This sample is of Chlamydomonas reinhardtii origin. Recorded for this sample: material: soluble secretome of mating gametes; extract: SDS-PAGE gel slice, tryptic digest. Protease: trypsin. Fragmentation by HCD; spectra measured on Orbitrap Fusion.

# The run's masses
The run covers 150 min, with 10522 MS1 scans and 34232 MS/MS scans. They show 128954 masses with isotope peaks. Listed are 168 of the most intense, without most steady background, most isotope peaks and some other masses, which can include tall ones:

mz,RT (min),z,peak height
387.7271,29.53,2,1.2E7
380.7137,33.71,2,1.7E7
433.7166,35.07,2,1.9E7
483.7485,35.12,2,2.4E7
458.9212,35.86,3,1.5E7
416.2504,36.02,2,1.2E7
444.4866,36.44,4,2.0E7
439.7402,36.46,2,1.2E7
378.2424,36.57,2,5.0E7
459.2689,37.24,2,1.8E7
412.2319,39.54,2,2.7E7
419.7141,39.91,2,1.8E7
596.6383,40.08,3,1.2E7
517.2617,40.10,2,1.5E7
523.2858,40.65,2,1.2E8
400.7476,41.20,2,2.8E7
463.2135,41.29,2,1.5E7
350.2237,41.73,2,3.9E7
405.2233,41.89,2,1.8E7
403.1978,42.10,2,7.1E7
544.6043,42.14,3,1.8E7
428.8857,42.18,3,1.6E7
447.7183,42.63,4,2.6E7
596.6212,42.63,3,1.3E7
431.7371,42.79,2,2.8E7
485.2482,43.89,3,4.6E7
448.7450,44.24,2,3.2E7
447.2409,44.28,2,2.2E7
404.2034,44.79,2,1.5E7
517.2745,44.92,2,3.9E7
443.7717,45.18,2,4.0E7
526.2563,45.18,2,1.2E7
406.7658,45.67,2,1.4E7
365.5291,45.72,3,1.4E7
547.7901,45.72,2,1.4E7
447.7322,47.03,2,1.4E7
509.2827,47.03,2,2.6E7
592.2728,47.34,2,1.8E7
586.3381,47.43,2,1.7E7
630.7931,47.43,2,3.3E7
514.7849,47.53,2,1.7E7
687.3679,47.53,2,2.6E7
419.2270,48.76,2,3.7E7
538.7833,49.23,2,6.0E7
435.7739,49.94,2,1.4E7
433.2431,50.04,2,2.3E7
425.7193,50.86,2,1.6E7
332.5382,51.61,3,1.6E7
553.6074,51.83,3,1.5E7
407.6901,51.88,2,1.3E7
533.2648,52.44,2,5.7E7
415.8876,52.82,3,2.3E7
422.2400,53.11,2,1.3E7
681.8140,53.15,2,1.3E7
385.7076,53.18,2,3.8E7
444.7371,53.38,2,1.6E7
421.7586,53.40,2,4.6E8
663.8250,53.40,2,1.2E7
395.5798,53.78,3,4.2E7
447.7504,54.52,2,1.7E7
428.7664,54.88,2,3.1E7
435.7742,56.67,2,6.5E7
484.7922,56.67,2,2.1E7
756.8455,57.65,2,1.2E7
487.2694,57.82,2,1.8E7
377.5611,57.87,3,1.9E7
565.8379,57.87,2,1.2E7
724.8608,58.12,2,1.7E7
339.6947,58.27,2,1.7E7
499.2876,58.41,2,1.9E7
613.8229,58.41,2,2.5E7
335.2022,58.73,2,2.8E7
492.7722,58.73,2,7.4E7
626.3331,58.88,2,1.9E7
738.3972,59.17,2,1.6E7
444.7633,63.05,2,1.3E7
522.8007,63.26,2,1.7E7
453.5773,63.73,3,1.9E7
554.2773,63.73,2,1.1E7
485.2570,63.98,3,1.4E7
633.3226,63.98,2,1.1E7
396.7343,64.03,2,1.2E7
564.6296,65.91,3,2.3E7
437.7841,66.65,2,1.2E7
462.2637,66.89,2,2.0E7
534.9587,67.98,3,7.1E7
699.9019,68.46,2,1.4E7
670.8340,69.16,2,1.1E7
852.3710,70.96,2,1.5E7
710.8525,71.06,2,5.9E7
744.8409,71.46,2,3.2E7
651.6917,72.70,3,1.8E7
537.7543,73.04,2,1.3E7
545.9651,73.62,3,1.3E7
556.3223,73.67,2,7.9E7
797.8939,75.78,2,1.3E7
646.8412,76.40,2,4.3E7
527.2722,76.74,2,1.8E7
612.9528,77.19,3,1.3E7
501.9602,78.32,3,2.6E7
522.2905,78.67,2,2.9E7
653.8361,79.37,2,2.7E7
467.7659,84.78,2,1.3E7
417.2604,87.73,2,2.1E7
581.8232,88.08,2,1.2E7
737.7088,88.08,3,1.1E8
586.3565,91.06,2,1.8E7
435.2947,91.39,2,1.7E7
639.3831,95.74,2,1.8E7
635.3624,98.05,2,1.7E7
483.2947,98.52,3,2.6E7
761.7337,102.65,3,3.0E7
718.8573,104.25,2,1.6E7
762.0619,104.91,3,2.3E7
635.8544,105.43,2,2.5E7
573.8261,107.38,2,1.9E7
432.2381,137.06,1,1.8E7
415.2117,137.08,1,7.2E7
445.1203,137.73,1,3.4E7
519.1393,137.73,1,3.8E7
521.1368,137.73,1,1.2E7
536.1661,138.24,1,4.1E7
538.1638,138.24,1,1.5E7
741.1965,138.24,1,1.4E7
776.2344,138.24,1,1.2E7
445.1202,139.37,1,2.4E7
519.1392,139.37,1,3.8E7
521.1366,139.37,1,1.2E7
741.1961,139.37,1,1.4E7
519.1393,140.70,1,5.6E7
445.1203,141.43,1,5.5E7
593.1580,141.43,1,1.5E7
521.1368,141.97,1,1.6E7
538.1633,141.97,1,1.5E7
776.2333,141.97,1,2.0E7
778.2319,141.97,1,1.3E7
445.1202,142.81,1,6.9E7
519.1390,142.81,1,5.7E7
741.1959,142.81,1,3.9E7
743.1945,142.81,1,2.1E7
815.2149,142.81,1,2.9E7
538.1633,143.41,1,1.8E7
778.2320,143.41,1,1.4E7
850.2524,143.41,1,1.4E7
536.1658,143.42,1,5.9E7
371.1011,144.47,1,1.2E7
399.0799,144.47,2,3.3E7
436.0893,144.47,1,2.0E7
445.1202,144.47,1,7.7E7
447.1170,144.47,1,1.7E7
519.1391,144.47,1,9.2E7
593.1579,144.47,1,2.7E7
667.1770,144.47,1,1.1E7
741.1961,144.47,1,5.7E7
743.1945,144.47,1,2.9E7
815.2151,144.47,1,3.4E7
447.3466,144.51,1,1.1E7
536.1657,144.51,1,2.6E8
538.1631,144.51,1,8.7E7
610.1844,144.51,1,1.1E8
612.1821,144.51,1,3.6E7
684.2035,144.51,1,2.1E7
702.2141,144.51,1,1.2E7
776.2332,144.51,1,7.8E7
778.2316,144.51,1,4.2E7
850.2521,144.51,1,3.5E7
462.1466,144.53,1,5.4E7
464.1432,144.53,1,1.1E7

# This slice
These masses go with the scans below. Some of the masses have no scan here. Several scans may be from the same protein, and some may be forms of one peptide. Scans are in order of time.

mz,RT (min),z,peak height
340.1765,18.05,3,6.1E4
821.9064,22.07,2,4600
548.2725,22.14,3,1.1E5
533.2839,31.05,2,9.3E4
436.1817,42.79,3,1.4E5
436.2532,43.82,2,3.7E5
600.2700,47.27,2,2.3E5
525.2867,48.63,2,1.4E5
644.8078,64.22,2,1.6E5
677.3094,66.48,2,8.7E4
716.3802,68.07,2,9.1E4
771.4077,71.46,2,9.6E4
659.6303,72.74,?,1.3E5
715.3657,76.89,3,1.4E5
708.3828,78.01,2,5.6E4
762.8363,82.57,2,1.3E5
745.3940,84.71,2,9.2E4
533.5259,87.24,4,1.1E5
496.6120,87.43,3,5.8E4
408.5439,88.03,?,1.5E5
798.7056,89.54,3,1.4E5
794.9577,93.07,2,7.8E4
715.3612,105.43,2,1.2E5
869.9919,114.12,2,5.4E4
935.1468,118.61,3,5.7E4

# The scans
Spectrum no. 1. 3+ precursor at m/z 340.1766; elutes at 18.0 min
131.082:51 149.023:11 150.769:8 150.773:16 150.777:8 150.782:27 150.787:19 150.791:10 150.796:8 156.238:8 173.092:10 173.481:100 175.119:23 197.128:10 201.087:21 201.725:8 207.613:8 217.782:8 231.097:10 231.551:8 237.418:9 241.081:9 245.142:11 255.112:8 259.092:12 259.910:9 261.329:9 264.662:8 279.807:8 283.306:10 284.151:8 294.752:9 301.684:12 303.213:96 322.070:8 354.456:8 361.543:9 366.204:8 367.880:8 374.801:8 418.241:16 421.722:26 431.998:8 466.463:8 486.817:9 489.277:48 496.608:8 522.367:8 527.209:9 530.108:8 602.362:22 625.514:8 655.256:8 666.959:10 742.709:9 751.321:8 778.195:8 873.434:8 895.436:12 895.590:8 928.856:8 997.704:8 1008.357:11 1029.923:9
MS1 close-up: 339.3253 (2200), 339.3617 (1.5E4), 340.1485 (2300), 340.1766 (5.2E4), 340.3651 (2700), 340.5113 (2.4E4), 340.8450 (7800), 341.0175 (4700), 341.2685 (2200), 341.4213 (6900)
Peptide call: SAEEIADKR - 0.99
Identified fragments: y1 175.119; y2 303.213; y3 418.241; y4 489.277; y4²⁺ 245.142; y5 602.362; y5²⁺ 301.684; y6²⁺ 366.204; y7-H2O²⁺ 421.722; a2 131.082

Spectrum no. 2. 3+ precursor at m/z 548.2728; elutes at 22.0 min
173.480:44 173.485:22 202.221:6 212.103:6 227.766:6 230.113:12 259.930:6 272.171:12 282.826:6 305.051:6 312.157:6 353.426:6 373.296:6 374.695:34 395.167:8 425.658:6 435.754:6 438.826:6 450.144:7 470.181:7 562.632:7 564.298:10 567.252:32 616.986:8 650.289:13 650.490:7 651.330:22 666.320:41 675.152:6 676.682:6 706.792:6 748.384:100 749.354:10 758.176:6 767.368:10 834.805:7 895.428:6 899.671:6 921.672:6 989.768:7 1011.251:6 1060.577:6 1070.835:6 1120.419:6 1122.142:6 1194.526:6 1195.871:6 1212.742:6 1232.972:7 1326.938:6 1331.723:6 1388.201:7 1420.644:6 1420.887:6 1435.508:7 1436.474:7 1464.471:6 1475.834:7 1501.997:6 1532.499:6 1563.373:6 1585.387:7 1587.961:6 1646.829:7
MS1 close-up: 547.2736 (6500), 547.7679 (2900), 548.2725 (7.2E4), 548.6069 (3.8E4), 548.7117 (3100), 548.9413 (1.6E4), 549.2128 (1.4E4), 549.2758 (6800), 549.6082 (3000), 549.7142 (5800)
Peptide call: AAHDTAVTQPSTSSAAK - 0.90
Identified fragments: y6 564.298; y7 651.330; y8 748.384; y8²⁺ 374.695; b4 395.167; b6 567.252; b7 666.320; b8 767.368; b9 895.428; b8-H2O 749.354; internal TQ-H2O 212.103; internal TQ 230.113

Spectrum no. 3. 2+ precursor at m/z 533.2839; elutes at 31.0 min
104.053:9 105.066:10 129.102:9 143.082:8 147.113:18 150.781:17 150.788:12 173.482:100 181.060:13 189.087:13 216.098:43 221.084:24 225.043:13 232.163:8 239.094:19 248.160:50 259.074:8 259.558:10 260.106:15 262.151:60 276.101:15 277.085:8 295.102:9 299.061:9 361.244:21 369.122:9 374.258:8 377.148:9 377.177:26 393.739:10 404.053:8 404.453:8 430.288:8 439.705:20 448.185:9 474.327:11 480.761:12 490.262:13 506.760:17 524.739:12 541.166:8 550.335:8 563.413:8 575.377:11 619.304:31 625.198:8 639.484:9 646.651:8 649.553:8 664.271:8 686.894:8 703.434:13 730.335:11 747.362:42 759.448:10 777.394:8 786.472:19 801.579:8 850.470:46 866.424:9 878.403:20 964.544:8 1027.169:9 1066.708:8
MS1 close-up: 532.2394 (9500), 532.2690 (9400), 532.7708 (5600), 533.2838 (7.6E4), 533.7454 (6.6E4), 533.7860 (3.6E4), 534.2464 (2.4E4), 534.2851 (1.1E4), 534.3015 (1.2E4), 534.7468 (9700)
Peptide call: SQM(+15.99)QTIITK - 0.99
Identified fragments: y1 147.113; y2 248.160; y3 361.244; y4 474.327; y5 575.377; y6 703.434; y7 850.470; b2 216.098; y1-H2O 129.102; y7-CH4SO 786.472; y8-H2O²⁺ 480.761; internal M(+15.99)QT 377.148; imm. M 104.053

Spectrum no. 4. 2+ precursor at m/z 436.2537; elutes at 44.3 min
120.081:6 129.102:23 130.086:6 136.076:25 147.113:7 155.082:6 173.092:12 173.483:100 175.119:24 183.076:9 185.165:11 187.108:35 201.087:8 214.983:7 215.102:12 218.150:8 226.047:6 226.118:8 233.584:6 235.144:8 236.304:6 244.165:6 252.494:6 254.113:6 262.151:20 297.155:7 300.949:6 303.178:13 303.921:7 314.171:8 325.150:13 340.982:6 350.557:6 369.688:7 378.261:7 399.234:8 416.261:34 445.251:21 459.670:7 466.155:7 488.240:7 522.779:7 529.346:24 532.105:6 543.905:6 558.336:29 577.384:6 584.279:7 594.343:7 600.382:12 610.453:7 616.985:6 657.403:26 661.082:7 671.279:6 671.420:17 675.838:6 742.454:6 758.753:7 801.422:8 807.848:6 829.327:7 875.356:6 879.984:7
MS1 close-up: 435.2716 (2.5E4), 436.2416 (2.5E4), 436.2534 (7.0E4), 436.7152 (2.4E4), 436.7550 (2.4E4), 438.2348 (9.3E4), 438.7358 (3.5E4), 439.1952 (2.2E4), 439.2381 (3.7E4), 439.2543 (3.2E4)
Peptide call: EALAALQR - 0.99
Identified fragments: y1 175.119; y2 303.178; y3 416.261; y5 558.336; y6 671.420; y7 742.454; b2 201.087; b3 314.171; y3-NH3 399.234; b2-H2O 183.076; a2 173.092

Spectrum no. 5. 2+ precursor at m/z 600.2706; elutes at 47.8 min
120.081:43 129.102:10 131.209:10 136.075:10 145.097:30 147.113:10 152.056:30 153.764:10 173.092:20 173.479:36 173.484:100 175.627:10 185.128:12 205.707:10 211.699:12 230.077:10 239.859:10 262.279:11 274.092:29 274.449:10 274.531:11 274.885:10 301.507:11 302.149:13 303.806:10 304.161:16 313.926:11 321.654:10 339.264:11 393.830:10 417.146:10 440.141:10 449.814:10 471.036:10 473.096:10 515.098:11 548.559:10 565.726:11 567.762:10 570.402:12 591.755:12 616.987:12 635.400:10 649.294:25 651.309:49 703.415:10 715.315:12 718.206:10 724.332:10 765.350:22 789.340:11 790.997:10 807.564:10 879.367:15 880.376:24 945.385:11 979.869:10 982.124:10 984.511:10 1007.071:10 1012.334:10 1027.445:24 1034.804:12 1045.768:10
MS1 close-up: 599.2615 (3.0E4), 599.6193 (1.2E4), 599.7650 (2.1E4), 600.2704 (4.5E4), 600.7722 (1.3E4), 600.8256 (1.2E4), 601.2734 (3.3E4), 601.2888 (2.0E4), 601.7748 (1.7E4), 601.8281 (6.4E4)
Peptide call: no confident match

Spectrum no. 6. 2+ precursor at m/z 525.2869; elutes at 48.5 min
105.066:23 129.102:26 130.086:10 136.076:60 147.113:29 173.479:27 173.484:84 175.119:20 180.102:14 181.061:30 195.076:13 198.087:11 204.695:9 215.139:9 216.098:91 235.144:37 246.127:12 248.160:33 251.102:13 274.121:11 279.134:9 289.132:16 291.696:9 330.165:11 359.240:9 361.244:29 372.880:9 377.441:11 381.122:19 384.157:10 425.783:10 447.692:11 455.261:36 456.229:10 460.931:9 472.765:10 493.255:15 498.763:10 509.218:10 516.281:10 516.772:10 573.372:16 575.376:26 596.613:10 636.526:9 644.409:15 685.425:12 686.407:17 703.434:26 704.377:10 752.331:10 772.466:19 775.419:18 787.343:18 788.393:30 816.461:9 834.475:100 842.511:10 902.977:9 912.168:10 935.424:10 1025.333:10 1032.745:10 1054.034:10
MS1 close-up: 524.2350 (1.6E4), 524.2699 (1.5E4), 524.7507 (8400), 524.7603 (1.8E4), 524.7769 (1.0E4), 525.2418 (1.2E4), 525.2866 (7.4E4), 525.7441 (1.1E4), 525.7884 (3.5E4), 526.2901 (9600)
Relative to scan 3, this peptide measures about 15.99 Da lighter. Recurring here: that scan's b2, y1, y2, y3, y5 and y6. Moved by the same mass: scan 3's y7 to 834.475.
Peptide call: SQMQTIITK - 0.99
Identified fragments: y1 147.113; y2 248.160; y3 361.244; y5 575.376; y6 703.434; y7 834.475; b2 216.098; y1-H2O 129.102; y1-NH3 130.086; y6-H2O 685.425; y6-NH3 686.407; y7-H2O 816.461; y8-H2O²⁺ 472.765; b2-H2O 198.087; prec-H2O²⁺ 516.281; prec-NH3²⁺ 516.772

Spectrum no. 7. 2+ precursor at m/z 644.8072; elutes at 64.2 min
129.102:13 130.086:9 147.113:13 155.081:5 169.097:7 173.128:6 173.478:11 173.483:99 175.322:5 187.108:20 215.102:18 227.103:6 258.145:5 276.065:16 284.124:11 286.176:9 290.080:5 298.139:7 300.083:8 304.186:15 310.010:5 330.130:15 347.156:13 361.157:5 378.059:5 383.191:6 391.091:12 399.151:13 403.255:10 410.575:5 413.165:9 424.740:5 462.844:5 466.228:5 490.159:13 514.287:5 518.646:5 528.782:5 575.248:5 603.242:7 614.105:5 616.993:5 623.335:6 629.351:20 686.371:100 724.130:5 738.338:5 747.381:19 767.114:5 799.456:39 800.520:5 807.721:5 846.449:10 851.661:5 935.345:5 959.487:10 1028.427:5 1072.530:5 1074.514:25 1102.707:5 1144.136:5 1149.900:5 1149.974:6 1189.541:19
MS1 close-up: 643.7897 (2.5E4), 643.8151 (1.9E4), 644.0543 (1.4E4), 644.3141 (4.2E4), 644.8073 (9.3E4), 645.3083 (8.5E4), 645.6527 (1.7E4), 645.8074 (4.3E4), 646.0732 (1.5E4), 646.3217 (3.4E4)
Peptide call: no reliable match

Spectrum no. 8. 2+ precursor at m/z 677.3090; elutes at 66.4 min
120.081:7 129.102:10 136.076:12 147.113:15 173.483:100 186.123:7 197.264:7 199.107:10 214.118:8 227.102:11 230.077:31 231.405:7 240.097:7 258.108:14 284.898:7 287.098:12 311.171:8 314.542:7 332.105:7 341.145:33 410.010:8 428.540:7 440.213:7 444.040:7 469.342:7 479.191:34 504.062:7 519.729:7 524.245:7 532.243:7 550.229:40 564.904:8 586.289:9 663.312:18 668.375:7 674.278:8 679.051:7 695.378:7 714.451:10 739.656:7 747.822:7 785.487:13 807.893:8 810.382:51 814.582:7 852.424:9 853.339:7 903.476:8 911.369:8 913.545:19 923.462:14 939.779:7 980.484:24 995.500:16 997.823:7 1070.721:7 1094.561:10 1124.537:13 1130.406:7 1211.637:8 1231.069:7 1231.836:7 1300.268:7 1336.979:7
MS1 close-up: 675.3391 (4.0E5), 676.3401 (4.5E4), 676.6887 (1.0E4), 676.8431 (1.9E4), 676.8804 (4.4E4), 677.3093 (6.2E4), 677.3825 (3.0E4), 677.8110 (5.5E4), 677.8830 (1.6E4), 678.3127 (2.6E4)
Peptide call: NDGSGIFLAGC(+57.02)DK - 0.99
Identified fragments: y1 147.113; y4 479.191; y5 550.229; y6 663.312; y7 810.382; y8 923.462; y9 980.484; y11 1124.537; b2 230.077; b3 287.098; y1-H2O 129.102; b7-NH3 674.278; imm. F 120.081

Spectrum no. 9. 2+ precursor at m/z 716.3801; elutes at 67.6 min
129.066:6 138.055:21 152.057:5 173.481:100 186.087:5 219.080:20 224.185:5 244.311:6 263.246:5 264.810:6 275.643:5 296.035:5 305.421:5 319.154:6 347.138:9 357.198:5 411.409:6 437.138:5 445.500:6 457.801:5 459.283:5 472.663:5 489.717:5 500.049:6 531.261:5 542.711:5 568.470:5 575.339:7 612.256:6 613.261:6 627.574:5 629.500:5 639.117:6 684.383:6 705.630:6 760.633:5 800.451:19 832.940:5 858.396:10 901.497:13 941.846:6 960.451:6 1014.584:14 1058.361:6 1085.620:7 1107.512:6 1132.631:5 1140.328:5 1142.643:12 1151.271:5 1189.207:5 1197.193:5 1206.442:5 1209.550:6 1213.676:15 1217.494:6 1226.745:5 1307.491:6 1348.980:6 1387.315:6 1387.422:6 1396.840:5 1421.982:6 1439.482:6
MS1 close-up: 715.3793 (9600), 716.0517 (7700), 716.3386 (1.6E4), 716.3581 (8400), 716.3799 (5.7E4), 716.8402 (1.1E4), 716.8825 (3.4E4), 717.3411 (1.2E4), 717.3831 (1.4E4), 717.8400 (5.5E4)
Peptide call: AM(+15.99)AGALTPQVLESK - 0.99
Identified fragments: y5 575.339; y7 800.451; y8 901.497; y9 1014.584; y10 1085.620; y11 1142.643; y12 1213.676; b2 219.080; b4 347.138; b6 531.261; prec-CH4SO²⁺ 684.383

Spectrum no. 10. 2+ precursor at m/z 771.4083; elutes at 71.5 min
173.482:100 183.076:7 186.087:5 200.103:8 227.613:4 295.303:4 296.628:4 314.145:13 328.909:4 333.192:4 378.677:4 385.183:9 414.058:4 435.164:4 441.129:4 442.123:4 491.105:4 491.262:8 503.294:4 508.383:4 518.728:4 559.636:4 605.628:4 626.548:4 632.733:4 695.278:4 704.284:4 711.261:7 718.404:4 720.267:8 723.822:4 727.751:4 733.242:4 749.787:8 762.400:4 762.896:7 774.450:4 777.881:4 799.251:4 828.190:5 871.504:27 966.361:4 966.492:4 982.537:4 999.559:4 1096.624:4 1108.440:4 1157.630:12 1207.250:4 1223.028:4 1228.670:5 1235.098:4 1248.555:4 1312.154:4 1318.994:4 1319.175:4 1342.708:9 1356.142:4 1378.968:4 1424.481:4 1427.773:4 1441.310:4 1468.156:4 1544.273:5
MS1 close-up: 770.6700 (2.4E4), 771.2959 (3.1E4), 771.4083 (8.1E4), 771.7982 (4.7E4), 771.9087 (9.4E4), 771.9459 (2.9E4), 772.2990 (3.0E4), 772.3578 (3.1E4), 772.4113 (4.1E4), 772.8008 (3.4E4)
Peptide call: AQNAGTQPVLASAWK - 0.99
Identified fragments: y2 333.192; y4 491.262; y7 774.450; y8 871.504; y9 999.559; y11 1157.630; y12 1228.670; y13 1342.708; b2 200.103; b3 314.145; b4 385.183; y9-NH3 982.537; b2-NH3 183.076; prec-H2O²⁺ 762.400; prec-NH3²⁺ 762.896

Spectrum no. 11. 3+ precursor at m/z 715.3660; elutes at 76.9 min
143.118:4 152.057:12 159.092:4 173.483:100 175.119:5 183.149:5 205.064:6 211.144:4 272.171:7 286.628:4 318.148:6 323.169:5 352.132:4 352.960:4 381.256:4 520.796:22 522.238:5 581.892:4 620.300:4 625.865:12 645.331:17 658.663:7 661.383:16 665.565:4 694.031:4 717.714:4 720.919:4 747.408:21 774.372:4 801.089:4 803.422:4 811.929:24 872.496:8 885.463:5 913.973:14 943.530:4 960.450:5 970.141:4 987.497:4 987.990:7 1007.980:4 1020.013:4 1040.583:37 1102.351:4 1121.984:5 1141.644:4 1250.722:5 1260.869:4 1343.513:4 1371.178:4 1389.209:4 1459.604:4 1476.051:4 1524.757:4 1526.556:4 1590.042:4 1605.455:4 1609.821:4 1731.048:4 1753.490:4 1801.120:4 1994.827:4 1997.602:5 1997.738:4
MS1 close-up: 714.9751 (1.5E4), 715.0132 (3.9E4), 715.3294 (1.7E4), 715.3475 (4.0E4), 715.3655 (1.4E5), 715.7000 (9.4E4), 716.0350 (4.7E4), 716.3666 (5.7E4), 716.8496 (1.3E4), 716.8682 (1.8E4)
Peptide call: GLM(+15.99)GFEGDAPLPASAVNTKPR - 0.99
Identified fragments: y1 175.119; y2 272.171; y8 872.496; y9 943.530; y10 1040.583; y10²⁺ 520.796; y12 1250.722; y12²⁺ 625.865; y13²⁺ 661.383; y15²⁺ 747.408; y16²⁺ 811.929; y17²⁺ 885.463; y18²⁺ 913.973; y19²⁺ 987.497; y19³⁺ 658.663; b3 318.148; b5 522.238; y16-NH3²⁺ 803.422; a2 143.118; prec-CH4SO³⁺ 694.031; internal M(+15.99)GF 352.132; y19²⁺ M+1 987.990

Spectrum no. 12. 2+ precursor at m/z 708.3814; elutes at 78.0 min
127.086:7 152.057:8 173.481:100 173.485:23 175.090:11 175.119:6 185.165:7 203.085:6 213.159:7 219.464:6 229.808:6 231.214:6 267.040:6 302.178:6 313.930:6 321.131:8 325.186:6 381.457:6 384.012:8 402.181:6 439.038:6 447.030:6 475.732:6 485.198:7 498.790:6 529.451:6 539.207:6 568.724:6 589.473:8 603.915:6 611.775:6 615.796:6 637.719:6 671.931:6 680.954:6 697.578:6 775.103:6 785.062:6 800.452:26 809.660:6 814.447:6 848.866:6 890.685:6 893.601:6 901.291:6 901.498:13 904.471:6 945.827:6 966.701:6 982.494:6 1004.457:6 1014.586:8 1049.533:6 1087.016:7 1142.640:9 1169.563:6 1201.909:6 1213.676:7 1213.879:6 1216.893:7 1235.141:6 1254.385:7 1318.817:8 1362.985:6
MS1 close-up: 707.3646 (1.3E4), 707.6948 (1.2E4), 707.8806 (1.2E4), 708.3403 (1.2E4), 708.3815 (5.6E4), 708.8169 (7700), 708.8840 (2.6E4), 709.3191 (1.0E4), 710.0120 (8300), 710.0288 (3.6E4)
Compared with scan 9, the neutral mass is about 16.00 Da lighter. The peaks in common include scan 9's y7, y8, y9, y11 and y12. Shifted by that mass: scan 9's b2 to 203.085.
Peptide call: AMAGALTPQVLESK - 0.90
Identified fragments: y7 800.452; y8 901.498; y9 1014.586; y11 1142.640; y12 1213.676; b2 203.085; b5 402.181; y9-H2O²⁺ 498.790; a2 175.090

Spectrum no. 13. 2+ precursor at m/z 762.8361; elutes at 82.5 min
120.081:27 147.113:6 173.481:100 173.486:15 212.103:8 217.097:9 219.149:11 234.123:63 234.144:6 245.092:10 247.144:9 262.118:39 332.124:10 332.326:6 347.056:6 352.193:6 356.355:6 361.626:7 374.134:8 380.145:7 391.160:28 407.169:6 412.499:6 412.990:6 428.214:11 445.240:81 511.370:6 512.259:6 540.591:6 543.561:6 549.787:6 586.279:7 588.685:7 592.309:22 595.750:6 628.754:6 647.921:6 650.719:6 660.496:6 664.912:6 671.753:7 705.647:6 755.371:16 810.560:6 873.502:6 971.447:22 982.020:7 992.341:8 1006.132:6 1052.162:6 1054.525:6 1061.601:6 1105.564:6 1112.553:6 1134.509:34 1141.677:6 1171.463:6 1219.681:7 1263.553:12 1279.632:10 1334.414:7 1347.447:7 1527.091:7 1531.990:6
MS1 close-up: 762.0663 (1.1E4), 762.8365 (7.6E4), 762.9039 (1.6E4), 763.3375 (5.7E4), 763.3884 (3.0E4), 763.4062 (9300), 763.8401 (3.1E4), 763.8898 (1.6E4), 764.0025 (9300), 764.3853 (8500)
Peptide call: NFEYSEYFPNSK - 0.99
Identified fragments: y1 147.113; y2 234.144; y4 445.240; y5 592.309; y6 755.371; y8 971.447; y9 1134.509; y10 1263.553; b2 262.118; b3 391.160; y4-NH3 428.214; b2-NH3 245.092; b3-NH3 374.134; a2 234.123; internal PN 212.103; internal EYS 380.145; imm. F 120.081

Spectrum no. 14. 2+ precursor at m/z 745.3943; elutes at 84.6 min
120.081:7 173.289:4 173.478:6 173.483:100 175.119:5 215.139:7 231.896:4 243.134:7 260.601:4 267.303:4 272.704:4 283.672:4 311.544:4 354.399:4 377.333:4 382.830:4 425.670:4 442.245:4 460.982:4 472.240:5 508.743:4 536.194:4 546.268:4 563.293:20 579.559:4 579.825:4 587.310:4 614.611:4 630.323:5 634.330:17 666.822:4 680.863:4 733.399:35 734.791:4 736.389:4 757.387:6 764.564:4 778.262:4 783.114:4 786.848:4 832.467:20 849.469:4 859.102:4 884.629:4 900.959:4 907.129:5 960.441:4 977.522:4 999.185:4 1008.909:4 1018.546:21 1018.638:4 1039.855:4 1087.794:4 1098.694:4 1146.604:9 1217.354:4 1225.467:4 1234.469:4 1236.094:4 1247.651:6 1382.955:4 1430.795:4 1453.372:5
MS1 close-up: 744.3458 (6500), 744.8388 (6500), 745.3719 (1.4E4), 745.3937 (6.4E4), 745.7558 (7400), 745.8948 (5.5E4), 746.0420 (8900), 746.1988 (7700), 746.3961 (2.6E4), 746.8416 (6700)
Peptide call: LETGAWVVAPQYR - 0.99
Identified fragments: y1 175.119; y4 563.293; y5 634.330; y6 733.399; y7 832.467; y8 1018.546; y10 1146.604; y11 1247.651; b2 243.134; b5 472.240; b7 757.387; y4-NH3 546.268; a2 215.139; prec-H2O²⁺ 736.389

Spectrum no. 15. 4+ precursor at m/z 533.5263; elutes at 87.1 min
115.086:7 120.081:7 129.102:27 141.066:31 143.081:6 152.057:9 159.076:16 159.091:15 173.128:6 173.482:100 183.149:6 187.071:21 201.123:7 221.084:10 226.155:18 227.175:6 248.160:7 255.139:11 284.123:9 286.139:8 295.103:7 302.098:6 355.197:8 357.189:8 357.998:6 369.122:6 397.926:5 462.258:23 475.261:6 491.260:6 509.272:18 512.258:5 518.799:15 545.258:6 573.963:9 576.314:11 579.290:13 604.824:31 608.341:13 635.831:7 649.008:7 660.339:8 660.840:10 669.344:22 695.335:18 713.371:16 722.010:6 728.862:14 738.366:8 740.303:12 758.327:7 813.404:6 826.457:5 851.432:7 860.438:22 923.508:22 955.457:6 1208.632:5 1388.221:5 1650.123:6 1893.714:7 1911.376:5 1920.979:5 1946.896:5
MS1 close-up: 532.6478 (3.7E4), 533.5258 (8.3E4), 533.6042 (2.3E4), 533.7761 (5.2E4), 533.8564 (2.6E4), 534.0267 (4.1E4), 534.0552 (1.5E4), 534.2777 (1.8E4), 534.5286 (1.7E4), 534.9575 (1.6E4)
Peptide call: ADPKPADVEGDLPIHWAATK - 0.99
Identified fragments: y2 248.160; y5 576.314; y6 713.371; y6²⁺ 357.189; y7 826.457; y8 923.508; y8²⁺ 462.258; y9²⁺ 518.799; y11 1208.632; y11²⁺ 604.824; y12²⁺ 669.344; y16²⁺ 860.438; y16³⁺ 573.963; y18³⁺ 649.008; b2 187.071; b3 284.123; b5 509.272; b5²⁺ 255.139; b7 695.335; y1-H2O 129.102; y12-H2O²⁺ 660.339; y16-H2O²⁺ 851.432; b5-H2O 491.260; a2 159.076; internal AA-CO 115.086; internal AA 143.081; internal PK 226.155; internal ADV 286.139; internal EGD 302.098; internal PKPADV 608.341; imm. W 159.091; y12-H2O²⁺ M+1 660.840

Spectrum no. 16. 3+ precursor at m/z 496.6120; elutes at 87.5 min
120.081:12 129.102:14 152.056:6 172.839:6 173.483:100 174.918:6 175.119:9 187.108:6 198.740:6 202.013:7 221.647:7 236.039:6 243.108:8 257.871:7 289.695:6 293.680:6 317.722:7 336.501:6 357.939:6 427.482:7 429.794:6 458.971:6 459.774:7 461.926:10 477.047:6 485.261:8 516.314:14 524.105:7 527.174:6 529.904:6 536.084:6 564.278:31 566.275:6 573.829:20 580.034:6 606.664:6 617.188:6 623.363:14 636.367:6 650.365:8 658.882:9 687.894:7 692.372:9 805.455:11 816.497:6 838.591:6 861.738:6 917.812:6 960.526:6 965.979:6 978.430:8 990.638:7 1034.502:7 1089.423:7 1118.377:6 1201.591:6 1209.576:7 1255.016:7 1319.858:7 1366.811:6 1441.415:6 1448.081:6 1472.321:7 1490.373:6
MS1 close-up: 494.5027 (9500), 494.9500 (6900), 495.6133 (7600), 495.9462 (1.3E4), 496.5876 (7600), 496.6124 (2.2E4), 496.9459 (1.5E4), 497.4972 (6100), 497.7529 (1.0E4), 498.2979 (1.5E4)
Peptide call: NGAVDILLKPYER - 0.99
Identified fragments: y1 175.119; y4 564.278; y5 692.372; y6 805.455; y7²⁺ 459.774; y8²⁺ 516.314; y9²⁺ 573.829; y10²⁺ 623.363; y11²⁺ 658.882; b3 243.108; y11-NH3²⁺ 650.365

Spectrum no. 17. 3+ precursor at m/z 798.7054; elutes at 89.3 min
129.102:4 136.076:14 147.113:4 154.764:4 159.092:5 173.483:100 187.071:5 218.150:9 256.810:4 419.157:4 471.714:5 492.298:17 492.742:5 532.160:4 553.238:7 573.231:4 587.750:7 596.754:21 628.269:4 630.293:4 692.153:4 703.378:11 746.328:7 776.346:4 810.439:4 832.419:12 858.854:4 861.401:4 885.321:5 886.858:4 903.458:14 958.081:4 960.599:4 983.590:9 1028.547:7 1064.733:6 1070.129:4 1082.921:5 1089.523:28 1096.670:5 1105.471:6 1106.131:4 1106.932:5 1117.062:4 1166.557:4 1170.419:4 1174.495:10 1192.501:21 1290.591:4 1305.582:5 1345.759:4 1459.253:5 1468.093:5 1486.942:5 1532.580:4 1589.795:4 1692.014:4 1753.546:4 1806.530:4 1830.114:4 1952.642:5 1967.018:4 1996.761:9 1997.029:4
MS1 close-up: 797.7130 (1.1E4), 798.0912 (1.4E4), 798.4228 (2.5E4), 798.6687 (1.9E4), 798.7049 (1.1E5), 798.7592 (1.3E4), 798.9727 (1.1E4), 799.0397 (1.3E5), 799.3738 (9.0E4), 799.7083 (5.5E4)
Peptide call: YGSWRPNEDSIGEAEGWEIAK - 0.90
Identified fragments: y1 147.113; y2 218.150; y6 703.378; y7 832.419; y8 903.458; y10 1089.523; b7 861.401; b9 1105.471; b9²⁺ 553.238; b10 1192.501; b10²⁺ 596.754; b11 1305.582; b13²⁺ 746.328; y1-H2O 129.102; b10-H2O 1174.495; b10-H2O²⁺ 587.750; imm. Y 136.076; imm. W 159.092

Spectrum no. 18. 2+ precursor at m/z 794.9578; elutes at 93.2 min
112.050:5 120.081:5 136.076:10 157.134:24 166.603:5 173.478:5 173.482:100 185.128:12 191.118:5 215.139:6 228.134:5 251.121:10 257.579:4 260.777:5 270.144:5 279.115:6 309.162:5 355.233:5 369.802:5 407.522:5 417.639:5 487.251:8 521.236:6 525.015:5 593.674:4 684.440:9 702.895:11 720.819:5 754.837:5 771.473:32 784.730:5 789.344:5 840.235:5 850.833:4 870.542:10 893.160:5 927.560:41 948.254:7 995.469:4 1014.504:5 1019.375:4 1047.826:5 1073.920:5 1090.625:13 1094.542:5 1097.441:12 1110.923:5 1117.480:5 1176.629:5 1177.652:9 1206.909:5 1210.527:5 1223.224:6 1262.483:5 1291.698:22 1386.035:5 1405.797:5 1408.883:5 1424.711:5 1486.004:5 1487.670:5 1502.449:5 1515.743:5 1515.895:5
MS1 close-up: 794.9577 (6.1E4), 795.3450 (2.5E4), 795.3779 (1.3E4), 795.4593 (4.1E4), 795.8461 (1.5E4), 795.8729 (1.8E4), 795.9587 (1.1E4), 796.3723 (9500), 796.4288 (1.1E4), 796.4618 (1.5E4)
Peptide call: AIIGGSYGVSPTLVVR - 0.99
Identified fragments: y6 684.440; y7 771.473; y8 870.542; y9 927.560; y10 1090.625; y11 1177.652; y13 1291.698; y14²⁺ 702.895; b2 185.128; b4 355.233; a2 157.134; internal IGG 228.134; imm. Y 136.076

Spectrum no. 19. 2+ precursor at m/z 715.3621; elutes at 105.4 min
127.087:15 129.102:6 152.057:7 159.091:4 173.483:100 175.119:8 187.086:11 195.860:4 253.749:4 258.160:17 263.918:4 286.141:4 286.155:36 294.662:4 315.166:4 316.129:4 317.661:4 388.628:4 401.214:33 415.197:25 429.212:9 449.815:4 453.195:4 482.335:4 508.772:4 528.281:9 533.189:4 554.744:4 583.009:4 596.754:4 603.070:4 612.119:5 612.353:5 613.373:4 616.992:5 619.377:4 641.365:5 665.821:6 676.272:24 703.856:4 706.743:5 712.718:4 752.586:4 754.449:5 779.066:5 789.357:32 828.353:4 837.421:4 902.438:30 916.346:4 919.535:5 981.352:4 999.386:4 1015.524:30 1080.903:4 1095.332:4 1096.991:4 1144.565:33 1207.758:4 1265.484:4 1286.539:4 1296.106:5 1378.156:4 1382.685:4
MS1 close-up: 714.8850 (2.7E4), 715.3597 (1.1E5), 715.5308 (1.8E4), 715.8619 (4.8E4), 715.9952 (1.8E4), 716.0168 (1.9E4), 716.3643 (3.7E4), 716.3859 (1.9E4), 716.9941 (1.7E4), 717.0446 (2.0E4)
Peptide call: VWELLIC(+57.02)DPER - 0.99
Identified fragments: y1 175.119; y3 401.214; y5 676.272; y6 789.357; y7 902.438; y8 1015.524; y9 1144.565; y10²⁺ 665.821; b2 286.155; b3 415.197; b4 528.281; b5 641.365; b6 754.449; a2 258.160; a5 613.373; internal WE 316.129; internal WEL 429.212; imm. W 159.091

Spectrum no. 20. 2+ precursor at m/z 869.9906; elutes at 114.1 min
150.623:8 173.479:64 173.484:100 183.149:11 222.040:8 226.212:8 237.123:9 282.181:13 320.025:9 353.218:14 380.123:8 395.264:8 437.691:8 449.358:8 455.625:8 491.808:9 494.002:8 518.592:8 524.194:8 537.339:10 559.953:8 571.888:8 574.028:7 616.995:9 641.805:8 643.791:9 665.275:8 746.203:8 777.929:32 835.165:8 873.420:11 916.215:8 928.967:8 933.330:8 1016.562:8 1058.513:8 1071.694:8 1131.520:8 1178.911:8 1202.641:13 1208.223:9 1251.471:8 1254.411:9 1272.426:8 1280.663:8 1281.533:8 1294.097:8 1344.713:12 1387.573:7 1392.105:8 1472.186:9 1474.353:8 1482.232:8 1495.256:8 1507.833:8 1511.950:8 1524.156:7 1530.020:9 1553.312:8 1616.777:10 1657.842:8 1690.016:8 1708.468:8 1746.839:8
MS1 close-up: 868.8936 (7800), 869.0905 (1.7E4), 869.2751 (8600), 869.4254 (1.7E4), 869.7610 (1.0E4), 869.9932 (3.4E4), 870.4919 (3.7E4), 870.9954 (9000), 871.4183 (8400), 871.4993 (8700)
Peptide call: ALPLAAWTN(+0.98)GLEIAAVK - 0.65
Identified fragments: y10 1016.562; y11 1202.641; y13 1344.713; y15²⁺ 777.929; b3 282.181; b4 395.264; b6 537.339

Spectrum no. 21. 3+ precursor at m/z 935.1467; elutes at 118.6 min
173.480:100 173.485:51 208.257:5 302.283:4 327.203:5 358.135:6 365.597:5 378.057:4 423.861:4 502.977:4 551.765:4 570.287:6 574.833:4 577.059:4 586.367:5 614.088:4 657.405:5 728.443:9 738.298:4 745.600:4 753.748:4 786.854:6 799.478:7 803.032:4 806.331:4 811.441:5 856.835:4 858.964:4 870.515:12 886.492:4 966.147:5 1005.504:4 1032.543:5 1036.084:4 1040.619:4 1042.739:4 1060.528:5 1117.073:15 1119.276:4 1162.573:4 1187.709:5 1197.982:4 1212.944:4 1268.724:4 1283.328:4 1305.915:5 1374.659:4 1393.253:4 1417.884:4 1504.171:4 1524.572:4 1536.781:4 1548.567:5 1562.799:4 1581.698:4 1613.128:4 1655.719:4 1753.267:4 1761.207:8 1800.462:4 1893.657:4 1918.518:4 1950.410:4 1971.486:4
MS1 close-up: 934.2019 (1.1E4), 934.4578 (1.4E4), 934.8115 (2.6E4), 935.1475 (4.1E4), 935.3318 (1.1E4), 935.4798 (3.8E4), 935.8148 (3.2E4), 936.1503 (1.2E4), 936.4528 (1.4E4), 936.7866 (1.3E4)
Peptide call: VINQDPPATC(+57.02)HSDVVEAVAAAAGALGLR isolated at M+1 - 0.90
Identified fragments: y6 586.367; y7 657.405; y8 728.443; y9 799.478; y10 870.515; y12 1040.619; y14 1268.724; y23²⁺ 1117.073; b3 327.203; b5 570.287

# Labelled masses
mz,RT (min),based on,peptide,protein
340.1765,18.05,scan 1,SAEEIADKR,N-carbamyl-L-amino acid amidohydrolase (A0A2K3DNP5)
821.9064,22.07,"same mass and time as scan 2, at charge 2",AAHDTAVTQPSTSSAAK,tab2
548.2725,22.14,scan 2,AAHDTAVTQPSTSSAAK,tab2
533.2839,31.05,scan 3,SQM(+15.99)QTIITK,tab2
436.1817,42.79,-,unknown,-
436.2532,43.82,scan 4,EALAALQR,N-carbamyl-L-amino acid amidohydrolase (A0A2K3DNP5)
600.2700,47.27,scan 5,unknown,-
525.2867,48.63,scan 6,SQMQTIITK,tab2
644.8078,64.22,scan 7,unknown,-
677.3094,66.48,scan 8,NDGSGIFLAGC(+57.02)DK,Uncharacterized protein (A8J980)
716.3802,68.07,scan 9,AM(+15.99)AGALTPQVLESK,N-carbamyl-L-amino acid amidohydrolase (A0A2K3DNP5)
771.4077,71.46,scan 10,AQNAGTQPVLASAWK,Uncharacterized protein (A8J980)
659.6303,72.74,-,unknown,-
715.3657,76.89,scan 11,GLM(+15.99)GFEGDAPLPASAVNTKPR,Uncharacterized protein (A0A2K3CYA2)
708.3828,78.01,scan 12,AMAGALTPQVLESK,N-carbamyl-L-amino acid amidohydrolase (A0A2K3DNP5)
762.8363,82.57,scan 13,NFEYSEYFPNSK,tab2
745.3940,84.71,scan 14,LETGAWVVAPQYR,Uncharacterized protein (A0A2K3DPD0)
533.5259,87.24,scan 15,ADPKPADVEGDLPIHWAATK,Uncharacterized protein (A0A2K3CYA2)
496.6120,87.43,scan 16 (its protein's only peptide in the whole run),NGAVDILLKPYER,Response regulatory domain-containing protein (A8JC57) (rests on one peptide)
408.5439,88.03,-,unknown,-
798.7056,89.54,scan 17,YGSWRPNEDSIGEAEGWEIAK,tab2
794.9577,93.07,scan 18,AIIGGSYGVSPTLVVR,Uncharacterized protein (A0A2K3DPD0)
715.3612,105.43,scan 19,VWELLIC(+57.02)DPER,tab2
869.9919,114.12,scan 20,ALPLAAWTN(+0.98)GLEIAAVK (uncertain),"tab2, if the peptide is right"
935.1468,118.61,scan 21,VINQDPPATC(+57.02)HSDVVEAVAAAAGALGLR isolated at M+1,N-carbamyl-L-amino acid amidohydrolase (A0A2K3DNP5)

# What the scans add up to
- Scans 1, 4, 9, 12 and 21: 4 peptides of N-carbamyl-L-amino acid amidohydrolase (CHLRE_06g276700v5, A0A2K3DNP5). These scans cover residues 110-117, 148-161, 320-328 and 336-363 of its 432 residues.
- Scans 2, 3, 6, 13, 17 and 19: 5 peptides of Tab2 protein (tab2, Q7X8Y6). These scans cover residues 51-67, 92-114, 144-152 and 304-324 of its 358 residues. Scan 20 may belong here too.
- Scans 8 and 10: 2 peptides of Uncharacterized protein (CHLRE_06g278097v5, A8J980). These scans cover residues 65-92 of its 352 residues.
- Scans 11 and 15: 2 peptides of Uncharacterized protein (CHLRE_14g625500v5, A0A2K3CYA2). These scans cover residues 111-130 and 237-257 of its 478 residues.
- Scans 14 and 18: 2 peptides of Uncharacterized protein (CHLRE_06g278264v5, A0A2K3DPD0). These scans cover residues 46-58 and 277-292 of its 379 residues.